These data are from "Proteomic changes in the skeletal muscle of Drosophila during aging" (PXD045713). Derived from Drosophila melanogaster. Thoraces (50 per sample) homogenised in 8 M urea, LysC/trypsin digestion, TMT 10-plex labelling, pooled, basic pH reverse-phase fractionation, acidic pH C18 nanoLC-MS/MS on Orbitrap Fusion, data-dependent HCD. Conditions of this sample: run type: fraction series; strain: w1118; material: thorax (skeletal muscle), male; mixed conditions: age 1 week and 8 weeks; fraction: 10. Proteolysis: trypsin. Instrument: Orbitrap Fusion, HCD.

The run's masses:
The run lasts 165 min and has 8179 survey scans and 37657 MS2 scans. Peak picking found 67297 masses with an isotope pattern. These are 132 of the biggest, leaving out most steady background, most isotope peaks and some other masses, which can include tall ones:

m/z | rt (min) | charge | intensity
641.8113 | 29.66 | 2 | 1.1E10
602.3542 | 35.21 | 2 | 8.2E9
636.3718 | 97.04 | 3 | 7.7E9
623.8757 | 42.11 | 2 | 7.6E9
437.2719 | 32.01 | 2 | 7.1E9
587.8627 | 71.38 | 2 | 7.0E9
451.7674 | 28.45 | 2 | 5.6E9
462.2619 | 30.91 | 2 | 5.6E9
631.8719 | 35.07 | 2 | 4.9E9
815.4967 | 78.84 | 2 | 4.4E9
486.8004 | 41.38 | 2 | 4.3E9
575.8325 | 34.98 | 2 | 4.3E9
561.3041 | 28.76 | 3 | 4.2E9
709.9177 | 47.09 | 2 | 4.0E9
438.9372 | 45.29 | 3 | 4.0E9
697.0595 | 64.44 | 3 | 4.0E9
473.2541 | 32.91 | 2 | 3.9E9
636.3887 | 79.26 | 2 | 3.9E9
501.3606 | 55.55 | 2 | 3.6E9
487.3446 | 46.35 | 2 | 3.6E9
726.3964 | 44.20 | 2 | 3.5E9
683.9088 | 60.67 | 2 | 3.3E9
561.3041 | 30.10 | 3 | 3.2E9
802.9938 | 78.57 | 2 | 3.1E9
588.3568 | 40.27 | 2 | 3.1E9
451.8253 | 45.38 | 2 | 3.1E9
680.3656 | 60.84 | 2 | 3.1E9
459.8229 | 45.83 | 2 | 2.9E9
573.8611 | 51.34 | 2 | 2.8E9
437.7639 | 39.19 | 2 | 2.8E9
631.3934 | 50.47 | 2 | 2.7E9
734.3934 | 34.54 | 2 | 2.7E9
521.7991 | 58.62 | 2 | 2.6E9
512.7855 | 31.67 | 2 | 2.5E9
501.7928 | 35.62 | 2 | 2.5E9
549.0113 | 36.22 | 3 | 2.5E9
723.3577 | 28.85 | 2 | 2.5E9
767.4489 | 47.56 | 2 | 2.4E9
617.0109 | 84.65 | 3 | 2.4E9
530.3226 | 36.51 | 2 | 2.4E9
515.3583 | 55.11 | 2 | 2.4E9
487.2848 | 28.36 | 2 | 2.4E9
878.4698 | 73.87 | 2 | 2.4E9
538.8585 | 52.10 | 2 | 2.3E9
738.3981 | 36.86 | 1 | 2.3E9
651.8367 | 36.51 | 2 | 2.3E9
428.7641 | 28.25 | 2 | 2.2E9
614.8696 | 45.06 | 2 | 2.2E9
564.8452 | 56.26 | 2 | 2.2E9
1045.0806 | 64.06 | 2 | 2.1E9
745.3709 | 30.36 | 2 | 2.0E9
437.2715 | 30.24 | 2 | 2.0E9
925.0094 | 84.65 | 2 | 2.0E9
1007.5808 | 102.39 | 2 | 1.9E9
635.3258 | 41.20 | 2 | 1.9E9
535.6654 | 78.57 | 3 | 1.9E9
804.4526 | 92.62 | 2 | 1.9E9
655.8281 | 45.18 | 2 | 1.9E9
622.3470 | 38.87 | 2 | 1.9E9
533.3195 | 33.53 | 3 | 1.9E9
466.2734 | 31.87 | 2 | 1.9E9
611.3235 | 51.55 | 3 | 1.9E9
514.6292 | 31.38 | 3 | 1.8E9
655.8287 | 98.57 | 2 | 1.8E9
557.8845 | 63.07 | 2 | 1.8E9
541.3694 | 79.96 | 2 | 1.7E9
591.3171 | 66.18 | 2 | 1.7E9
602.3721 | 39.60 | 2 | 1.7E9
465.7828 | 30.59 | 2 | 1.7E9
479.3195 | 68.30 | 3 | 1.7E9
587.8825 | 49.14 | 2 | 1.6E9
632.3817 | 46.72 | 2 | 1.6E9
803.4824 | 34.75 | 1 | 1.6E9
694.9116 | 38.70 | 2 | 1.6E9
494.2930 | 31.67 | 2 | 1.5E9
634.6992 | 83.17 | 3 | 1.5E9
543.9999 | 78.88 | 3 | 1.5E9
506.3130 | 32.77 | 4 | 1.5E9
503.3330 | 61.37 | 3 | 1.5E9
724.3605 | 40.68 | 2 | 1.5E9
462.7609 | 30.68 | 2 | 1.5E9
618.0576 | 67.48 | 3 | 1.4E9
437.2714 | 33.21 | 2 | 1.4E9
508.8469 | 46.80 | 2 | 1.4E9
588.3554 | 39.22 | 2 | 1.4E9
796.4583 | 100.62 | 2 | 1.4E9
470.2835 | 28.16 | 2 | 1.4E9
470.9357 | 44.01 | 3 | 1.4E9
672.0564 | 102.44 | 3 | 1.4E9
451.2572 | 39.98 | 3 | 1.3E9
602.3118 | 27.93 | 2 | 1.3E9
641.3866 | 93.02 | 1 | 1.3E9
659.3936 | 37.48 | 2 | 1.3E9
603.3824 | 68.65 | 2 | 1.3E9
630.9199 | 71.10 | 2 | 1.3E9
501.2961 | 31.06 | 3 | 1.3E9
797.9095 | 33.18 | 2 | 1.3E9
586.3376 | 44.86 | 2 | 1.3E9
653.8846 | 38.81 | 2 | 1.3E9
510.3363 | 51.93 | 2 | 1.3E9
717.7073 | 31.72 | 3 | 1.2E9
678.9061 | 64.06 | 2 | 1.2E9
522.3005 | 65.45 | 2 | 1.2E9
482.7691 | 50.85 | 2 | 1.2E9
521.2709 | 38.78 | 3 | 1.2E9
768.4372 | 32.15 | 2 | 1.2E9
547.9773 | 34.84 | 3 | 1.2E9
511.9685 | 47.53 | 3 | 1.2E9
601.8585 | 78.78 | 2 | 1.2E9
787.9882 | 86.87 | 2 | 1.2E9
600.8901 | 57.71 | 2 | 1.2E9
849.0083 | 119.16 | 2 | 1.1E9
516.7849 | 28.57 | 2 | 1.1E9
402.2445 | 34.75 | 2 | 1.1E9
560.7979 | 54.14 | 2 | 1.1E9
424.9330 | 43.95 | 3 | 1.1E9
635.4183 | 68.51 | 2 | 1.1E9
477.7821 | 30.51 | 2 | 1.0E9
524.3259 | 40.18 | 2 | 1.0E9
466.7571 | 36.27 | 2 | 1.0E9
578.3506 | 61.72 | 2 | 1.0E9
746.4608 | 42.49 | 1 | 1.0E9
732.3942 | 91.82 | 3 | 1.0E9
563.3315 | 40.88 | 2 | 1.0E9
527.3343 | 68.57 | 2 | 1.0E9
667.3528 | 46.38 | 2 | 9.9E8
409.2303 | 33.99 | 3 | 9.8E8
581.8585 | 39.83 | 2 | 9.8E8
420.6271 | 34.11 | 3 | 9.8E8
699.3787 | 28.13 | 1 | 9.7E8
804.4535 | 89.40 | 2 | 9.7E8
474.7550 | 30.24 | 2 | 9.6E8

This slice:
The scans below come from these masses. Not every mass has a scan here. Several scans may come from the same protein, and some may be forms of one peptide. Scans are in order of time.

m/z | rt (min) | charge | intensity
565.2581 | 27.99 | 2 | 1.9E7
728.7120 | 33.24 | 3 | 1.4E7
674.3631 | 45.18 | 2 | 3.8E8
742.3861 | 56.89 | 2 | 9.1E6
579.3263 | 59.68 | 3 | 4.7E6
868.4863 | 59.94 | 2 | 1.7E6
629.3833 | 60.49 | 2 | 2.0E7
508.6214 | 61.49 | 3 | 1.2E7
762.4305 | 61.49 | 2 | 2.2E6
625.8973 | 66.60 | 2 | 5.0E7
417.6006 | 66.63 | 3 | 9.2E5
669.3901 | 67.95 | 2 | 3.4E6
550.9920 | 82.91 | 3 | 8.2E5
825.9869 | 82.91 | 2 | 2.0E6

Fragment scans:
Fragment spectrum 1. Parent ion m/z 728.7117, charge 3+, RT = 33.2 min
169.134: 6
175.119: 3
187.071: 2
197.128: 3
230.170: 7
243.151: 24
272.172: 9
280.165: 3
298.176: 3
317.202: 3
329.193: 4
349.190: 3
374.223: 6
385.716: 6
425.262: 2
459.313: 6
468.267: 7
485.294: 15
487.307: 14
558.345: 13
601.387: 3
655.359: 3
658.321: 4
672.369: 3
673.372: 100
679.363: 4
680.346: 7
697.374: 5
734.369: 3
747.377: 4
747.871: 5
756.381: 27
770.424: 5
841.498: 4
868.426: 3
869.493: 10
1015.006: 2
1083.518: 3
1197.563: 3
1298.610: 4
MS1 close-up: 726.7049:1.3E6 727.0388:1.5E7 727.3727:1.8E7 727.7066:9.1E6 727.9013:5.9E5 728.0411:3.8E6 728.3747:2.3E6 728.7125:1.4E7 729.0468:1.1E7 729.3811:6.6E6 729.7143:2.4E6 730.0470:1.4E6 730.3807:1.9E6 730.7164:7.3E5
Marked peaks:
- y(1) +R, 175.119
- y(2) +P, 272.172
- y(4) +GR, 485.294
- y(4)++, 243.151
- y(6) +PD, 697.374
- y(6)++, 349.190
- y(13)++, 658.321
- y(15)++ +PV, 756.381
- b(1) +[TMT6plex]-S, 317.202
- b(2) +G, 374.223
- b(3) +I, 487.307
- b(4) +A, 558.345
- b(5) +D, 673.372
- b(6) +P, 770.424
- b(7) +V, 869.493
- y(4)-NH3, 468.267
- y(6)-H2O, 679.363
- y(6)-NH3, 680.346
- y(8)-NH3, 868.426
- y(11)-NH3, 1083.518
- y(12)-NH3, 1197.563
- y(13)-NH3, 1298.610
- y(15)-H2O++, 747.377
- y(15)-NH3++, 747.871
- b(5)-H2O, 655.359
- a(3), 459.313
- a(7), 841.498
- internal PV-CO, 169.134
- internal AD, 187.071
- internal PV, 197.128
- internal PVT-H2O, 280.165
- internal PVT, 298.176
- tag ion, 230.170
Assignment: [TMT6plex]-SGIADPVTNGGTSTPDGRPR - 99%

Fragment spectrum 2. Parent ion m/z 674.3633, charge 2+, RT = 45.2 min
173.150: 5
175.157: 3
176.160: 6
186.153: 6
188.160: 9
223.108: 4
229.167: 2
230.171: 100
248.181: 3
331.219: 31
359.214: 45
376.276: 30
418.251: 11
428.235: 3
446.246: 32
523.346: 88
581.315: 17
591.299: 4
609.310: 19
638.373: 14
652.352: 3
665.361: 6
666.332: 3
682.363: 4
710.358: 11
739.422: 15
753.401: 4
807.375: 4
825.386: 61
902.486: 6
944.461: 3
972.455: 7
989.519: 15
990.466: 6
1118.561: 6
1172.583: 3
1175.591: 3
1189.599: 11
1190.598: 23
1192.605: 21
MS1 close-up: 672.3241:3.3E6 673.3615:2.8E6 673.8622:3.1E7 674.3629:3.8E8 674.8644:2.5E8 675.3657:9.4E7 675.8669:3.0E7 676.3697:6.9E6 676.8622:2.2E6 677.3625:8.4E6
Marked peaks:
- y(1) +K[TMT6plex], 376.276
- y(2) +F, 523.346
- y(3) +D, 638.373
- y(4) +T, 739.422
- y(5) +Y, 902.486
- y(6) +S, 989.519
- b(1) +[TMT6plex]-E, 359.214
- b(2) +S, 446.246
- b(3) +Y, 609.310
- b(4) +T, 710.358
- b(5) +D, 825.386
- b(6) +F, 972.455
- b(2)-H2O, 428.235
- b(3)-H2O, 591.299
- b(5)-H2O, 807.375
- a(1), 331.219
- a(2), 418.251
- a(3), 581.315
- a(4), 682.363
- a(6), 944.461
- precursor-H2O++, 665.361
- tag ion, 230.171
Assignment: [TMT6plex]-ESYTDFK[TMT6plex] - 99%

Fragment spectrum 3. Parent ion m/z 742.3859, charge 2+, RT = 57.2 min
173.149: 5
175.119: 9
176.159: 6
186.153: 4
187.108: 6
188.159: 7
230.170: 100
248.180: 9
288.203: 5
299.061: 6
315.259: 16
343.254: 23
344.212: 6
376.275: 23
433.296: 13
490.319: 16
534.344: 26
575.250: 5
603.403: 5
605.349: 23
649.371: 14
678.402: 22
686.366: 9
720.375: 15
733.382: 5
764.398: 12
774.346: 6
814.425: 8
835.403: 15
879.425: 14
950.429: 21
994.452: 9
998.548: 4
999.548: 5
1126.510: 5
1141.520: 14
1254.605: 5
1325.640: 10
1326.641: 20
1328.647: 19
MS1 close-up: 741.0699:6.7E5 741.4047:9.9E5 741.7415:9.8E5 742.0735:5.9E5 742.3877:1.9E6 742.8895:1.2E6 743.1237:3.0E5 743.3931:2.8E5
Marked peaks:
- y(1) +K[TMT6plex], 376.275
- y(2) +G, 433.296
- y(3) +T, 534.344
- y(4) +D, 649.371
- y(5) +D, 764.398
- y(6) +D, 879.425
- y(7) +D, 994.452
- y(8) +F, 1141.520
- b(1) +[TMT6plex]-L, 343.254
- b(2) +F, 490.319
- b(3) +D, 605.349
- b(4) +D, 720.375
- b(5) +D, 835.403
- b(6) +D, 950.429
- a(1), 315.259
- precursor-H2O++, 733.382
- tag ion, 230.170
Assignment: [TMT6plex]-LFDDDDTGK[TMT6plex] - 99%

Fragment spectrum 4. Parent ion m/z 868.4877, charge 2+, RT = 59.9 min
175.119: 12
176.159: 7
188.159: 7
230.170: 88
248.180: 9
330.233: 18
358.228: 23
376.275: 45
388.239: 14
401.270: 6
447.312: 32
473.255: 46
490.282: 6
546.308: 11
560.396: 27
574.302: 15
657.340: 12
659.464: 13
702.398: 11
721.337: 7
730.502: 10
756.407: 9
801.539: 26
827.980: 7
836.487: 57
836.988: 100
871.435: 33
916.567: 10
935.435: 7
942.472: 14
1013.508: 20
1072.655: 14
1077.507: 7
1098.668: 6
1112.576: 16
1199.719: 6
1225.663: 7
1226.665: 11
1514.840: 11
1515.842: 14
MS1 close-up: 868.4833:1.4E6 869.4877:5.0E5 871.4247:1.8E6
Marked peaks:
- y(1) +K[TMT6plex], 376.275
- y(2) +A, 447.312
- y(3) +L, 560.396
- y(4) +V, 659.464
- y(5) +A, 730.502
- y(6) +A, 801.539
- y(6)++, 401.270
- y(7) +D, 916.567
- b(1) +[TMT6plex]-Q, 358.228
- b(2) +D, 473.255
- b(3) +T, 574.302
- b(4) +M[Oxidation], 721.337
- b(6) +VD, 935.435
- b(8) +AA, 1077.507
- y(9)-CH4SO, 1098.668
- y(10)-CH4SO, 1199.719
- b(4)-CH4SO, 657.340
- b(5)-CH4SO, 756.407
- b(6)-CH4SO, 871.435
- b(7)-CH4SO, 942.472
- b(8)-CH4SO, 1013.508
- b(9)-CH4SO, 1112.576
- b(10)-CH4SO, 1225.663
- a(1), 330.233
- a(3), 546.308
- precursor-CH4SO++, 836.487
- tag ion, 230.170
- precursor-CH4SO++ iso1, 836.988
Assignment: [TMT6plex]-QDTM[Oxidation]VDAAVLAK[TMT6plex] - 99%

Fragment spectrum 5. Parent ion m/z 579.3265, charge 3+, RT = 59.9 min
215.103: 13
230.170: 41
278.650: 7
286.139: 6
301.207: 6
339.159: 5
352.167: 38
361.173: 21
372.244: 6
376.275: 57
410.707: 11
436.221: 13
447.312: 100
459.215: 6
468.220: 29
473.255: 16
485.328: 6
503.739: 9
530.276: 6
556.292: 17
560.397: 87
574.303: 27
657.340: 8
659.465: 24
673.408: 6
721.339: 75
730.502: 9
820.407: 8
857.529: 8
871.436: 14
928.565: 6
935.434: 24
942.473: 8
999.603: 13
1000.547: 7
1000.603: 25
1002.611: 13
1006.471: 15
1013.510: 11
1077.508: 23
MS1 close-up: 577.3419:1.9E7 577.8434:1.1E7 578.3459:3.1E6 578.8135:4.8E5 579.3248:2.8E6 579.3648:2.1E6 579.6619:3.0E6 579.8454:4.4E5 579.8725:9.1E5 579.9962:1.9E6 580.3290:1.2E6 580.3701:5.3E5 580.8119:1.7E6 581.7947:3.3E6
Same neutral mass as scan 4, at another charge and at about the same time. Recurring here: that scan's b(4), b(6), b(8), y(1), y(2), y(3), y(4) and y(5).
Marked peaks:
- y(1) +K[TMT6plex], 376.275
- y(2) +A, 447.312
- y(3) +L, 560.397
- y(4) +V, 659.465
- y(5) +A, 730.502
- b(2) +[TMT6plex]-QD, 473.255
- b(3) +T, 574.303
- b(4) +M[Oxidation], 721.339
- b(5) +V, 820.407
- b(6) +D, 935.434
- b(7) +A, 1006.471
- b(8) +A, 1077.508
- b(3)-H2O, 556.292
- b(4)-CH4SO, 657.340
- b(6)-CH4SO, 871.436
- b(7)-CH4SO, 942.473
- b(8)-CH4SO, 1013.510
- internal VD, 215.103
- internal VDA, 286.139
- tag ion, 230.170
Assignment: [TMT6plex]-QDTM[Oxidation]VDAAVLAK[TMT6plex] - 99%

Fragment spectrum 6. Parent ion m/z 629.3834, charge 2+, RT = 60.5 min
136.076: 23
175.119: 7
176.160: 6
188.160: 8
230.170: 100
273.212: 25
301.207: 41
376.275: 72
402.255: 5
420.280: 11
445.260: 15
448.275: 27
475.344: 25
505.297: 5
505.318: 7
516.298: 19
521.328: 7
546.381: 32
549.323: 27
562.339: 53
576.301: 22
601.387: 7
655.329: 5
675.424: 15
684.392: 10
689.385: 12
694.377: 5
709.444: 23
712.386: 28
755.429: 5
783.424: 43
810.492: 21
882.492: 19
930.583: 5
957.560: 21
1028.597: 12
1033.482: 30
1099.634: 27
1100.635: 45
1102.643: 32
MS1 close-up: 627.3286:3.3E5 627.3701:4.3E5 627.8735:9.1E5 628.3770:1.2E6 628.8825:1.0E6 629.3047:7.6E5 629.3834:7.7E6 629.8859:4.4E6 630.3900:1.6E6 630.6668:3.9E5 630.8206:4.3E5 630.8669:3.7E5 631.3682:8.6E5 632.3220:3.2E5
Marked peaks:
- y(1) +K[TMT6plex], 376.275
- y(2) +V, 475.344
- y(3) +A, 546.381
- y(4) +Y, 709.444
- y(5) +T, 810.492
- y(6) +F, 957.560
- b(1) +[TMT6plex]-A, 301.207
- b(2) +F, 448.275
- b(3) +T, 549.323
- b(4) +Y, 712.386
- b(5) +A, 783.424
- b(6) +V, 882.492
- b(4)-H2O, 694.377
- a(1), 273.212
- a(2), 420.280
- a(3), 521.328
- a(4), 684.392
- a(5), 755.429
- Imm-Y, 136.076
- tag ion, 230.170
Assignment: [TMT6plex]-AFTYAVK[TMT6plex] - 99%

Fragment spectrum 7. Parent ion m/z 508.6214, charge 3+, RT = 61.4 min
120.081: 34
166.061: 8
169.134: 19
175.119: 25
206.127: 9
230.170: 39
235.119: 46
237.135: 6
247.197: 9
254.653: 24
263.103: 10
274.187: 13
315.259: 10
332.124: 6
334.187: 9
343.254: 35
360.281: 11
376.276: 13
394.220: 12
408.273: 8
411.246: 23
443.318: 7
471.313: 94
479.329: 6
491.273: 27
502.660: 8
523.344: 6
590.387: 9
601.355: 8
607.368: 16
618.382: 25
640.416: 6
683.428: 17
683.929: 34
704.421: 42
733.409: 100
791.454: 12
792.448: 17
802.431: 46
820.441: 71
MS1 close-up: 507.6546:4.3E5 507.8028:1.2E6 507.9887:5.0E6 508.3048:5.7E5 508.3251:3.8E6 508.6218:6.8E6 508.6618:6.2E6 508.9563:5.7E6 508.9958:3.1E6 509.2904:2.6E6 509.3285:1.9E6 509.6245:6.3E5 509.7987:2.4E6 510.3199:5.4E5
Marked peaks:
- y(1) +R, 175.119
- y(2) +V, 274.187
- y(3) +H, 411.246
- y(3)++, 206.127
- y(4)++ +P, 254.653
- y(5) +V, 607.368
- y(6) +P, 704.421
- y(7) +S, 791.454
- b(1) +[TMT6plex]-L, 343.254
- b(2) +Q, 471.313
- b(3) +F, 618.382
- b(4) +D, 733.409
- b(5) +S, 820.441
- y(3)-NH3, 394.220
- y(4)-NH3, 491.273
- b(3)-NH3, 601.355
- b(5)-H2O, 802.431
- a(1), 315.259
- a(2), 443.318
- a(3), 590.387
- a(5), 792.448
- internal PH, 235.119
- internal HV, 237.135
- internal FD, 263.103
- internal VPH, 334.187
- Imm-F, 120.081
- tag ion, 230.170
Assignment: [TMT6plex]-LQFDSPVPHVR - 99%

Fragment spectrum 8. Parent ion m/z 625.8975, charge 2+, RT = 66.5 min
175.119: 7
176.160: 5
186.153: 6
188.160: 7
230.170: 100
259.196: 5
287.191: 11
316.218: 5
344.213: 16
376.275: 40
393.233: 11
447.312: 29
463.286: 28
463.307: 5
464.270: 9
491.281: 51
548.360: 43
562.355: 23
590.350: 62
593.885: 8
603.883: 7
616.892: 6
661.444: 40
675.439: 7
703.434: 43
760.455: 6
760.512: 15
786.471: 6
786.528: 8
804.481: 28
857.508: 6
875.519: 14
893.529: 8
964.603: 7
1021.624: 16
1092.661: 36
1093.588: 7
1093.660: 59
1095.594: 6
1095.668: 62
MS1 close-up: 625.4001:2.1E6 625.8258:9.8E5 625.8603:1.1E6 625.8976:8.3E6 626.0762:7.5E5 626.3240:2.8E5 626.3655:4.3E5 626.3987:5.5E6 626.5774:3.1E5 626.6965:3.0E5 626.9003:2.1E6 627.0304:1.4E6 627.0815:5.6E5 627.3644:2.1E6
Marked peaks:
- y(1) +K[TMT6plex], 376.275
- y(2) +A, 447.312
- y(3) +T, 548.360
- y(4) +L, 661.444
- y(5) +V, 760.512
- y(7) +GF, 964.603
- b(1) +[TMT6plex]-G, 287.191
- b(2) +G, 344.213
- b(3) +F, 491.281
- b(4) +V, 590.350
- b(5) +L, 703.434
- b(6) +T, 804.481
- b(7) +A, 875.519
- b(6)-H2O, 786.471
- b(7)-H2O, 857.508
- a(1), 259.196
- a(2), 316.218
- a(3), 463.286
- a(4), 562.355
- a(5), 675.439
- precursor-H2O++, 616.892
- tag ion, 230.170
Assignment: [TMT6plex]-GGFVLTAK[TMT6plex] - 99%

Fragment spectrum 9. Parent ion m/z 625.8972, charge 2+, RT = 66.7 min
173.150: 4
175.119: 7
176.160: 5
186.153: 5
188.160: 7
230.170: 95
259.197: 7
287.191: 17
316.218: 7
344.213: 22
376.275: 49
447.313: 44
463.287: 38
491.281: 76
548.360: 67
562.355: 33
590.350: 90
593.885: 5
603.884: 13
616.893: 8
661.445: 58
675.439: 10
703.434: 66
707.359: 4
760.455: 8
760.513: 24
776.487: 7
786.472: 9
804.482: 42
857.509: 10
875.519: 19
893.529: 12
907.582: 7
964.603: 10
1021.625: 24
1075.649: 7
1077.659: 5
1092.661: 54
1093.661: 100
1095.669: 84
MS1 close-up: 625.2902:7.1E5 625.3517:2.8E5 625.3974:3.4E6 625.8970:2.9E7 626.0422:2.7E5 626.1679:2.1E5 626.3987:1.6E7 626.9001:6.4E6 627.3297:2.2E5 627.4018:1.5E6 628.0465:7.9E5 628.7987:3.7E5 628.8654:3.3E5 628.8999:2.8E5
Same precursor as scan 8 and at about the same time. Shared peaks include scan 8's b(6), b(7), y(1), y(2), y(3), y(4), y(5) and y(7).
Marked peaks:
- y(1) +K[TMT6plex], 376.275
- y(2) +A, 447.313
- y(3) +T, 548.360
- y(4) +L, 661.445
- y(5) +V, 760.513
- y(6) +F, 907.582
- y(7) +G, 964.603
- b(1) +[TMT6plex]-G, 287.191
- b(2) +G, 344.213
- b(3) +F, 491.281
- b(4) +V, 590.350
- b(5) +L, 703.434
- b(6) +T, 804.482
- b(7) +A, 875.519
- b(6)-H2O, 786.472
- b(7)-H2O, 857.509
- a(1), 259.197
- a(2), 316.218
- a(3), 463.287
- a(4), 562.355
- a(5), 675.439
- a(6), 776.487
- precursor-H2O++, 616.893
- tag ion, 230.170
Assignment: [TMT6plex]-GGFVLTAK[TMT6plex] - 99%

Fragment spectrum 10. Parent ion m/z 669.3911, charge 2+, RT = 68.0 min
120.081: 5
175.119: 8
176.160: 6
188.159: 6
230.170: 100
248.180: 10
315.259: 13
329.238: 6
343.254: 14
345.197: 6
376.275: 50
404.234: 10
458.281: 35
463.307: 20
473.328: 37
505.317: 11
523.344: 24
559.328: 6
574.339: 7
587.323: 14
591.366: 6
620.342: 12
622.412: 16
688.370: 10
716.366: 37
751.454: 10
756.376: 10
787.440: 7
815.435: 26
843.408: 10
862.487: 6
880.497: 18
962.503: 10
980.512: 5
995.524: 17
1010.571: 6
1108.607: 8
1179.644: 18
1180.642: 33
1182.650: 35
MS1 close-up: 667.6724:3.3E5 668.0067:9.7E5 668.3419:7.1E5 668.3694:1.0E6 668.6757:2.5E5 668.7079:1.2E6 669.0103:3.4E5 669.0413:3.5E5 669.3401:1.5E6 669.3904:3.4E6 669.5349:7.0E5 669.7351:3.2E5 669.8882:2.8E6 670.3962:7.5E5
Marked peaks:
- y(1) +K[TMT6plex], 376.275
- y(2) +F, 523.344
- y(3) +V, 622.412
- y(4) +E, 751.454
- y(5) +E, 880.497
- y(6) +D, 995.524
- b(1) +[TMT6plex]-L, 343.254
- b(2) +D, 458.281
- b(3) +E, 587.323
- b(4) +E, 716.366
- b(5) +V, 815.435
- b(6) +F, 962.503
- y(5)-H2O, 862.487
- a(1), 315.259
- a(3), 559.328
- a(4), 688.370
- a(5), 787.440
- Imm-F, 120.081
- tag ion, 230.170
Assignment: [TMT6plex]-LDEEVFK[TMT6plex] - 99%

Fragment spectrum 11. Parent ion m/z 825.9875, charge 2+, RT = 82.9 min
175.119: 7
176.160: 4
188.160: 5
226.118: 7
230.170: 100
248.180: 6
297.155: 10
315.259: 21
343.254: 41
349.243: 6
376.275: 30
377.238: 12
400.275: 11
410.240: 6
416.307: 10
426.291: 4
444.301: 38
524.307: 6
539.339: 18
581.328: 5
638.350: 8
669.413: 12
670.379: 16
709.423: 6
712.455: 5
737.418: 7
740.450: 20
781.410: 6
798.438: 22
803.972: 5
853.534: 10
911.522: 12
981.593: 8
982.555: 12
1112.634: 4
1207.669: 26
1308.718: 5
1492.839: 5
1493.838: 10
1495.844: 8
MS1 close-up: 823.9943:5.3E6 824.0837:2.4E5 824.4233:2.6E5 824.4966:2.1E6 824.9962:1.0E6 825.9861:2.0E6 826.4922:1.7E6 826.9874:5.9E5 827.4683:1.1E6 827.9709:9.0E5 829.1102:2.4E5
Marked peaks:
- y(1) +K[TMT6plex], 376.275
- y(2) +Y, 539.339
- y(3) +M, 670.379
- y(4) +Q, 798.438
- y(5) +I, 911.522
- y(6) +A, 982.555
- y(8) +PQ, 1207.669
- y(9) +T, 1308.718
- b(1) +[TMT6plex]-L, 343.254
- b(2) +T, 444.301
- b(4) +PQ, 669.413
- b(5) +A, 740.450
- b(6) +I, 853.534
- b(7) +Q, 981.593
- b(8) +M, 1112.634
- y(4)-NH3, 781.410
- b(2)-H2O, 426.291
- a(1), 315.259
- a(2), 416.307
- a(5), 712.455
- internal PQ, 226.118
- internal PQA, 297.155
- internal PQAI, 410.240
- tag ion, 230.170
Assignment: [TMT6plex]-LTPQAIQMYK[TMT6plex] - 99%

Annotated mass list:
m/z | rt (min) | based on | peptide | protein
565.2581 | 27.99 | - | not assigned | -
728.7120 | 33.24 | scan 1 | [TMT6plex]-SGIADPVTNGGTSTPDGRPR | Junctophilin (Q966S5)
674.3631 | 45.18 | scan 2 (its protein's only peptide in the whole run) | [TMT6plex]-ESYTDFK[TMT6plex] | E2 ubiquitin-conjugating enzyme (Q8SYG3) (rests on one peptide)
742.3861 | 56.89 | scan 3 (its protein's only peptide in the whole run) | [TMT6plex]-LFDDDDTGK[TMT6plex] | RE19335p (Q8SXJ8) (rests on one peptide)
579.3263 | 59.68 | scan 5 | [TMT6plex]-QDTM[Oxidation]VDAAVLAK[TMT6plex] | Argk1 (or a close relative)
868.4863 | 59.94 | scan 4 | [TMT6plex]-QDTM[Oxidation]VDAAVLAK[TMT6plex] | Argk1 (or a close relative)
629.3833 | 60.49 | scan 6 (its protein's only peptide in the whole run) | [TMT6plex]-AFTYAVK[TMT6plex] | TM9SF3 (rests on one peptide)
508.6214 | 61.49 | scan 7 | [TMT6plex]-LQFDSPVPHVR | Pyk
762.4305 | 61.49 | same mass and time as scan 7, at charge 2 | [TMT6plex]-LQFDSPVPHVR | Pyk
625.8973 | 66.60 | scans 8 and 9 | [TMT6plex]-GGFVLTAK[TMT6plex] | Junctophilin (Q966S5)
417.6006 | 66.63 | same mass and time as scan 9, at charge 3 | [TMT6plex]-GGFVLTAK[TMT6plex] | Junctophilin (Q966S5)
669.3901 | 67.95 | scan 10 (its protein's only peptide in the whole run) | [TMT6plex]-LDEEVFK[TMT6plex] | zf30C (rests on one peptide)
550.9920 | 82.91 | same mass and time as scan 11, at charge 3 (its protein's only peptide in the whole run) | [TMT6plex]-LTPQAIQMYK[TMT6plex] | eIF3h (rests on one peptide)
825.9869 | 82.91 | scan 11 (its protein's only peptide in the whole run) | [TMT6plex]-LTPQAIQMYK[TMT6plex] | eIF3h (rests on one peptide)

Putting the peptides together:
- Scans 1, 8 and 9: 2 peptides of Junctophilin (jp, Q966S5). These scans cover residues 234-241 and 820-839 of its 1054 residues.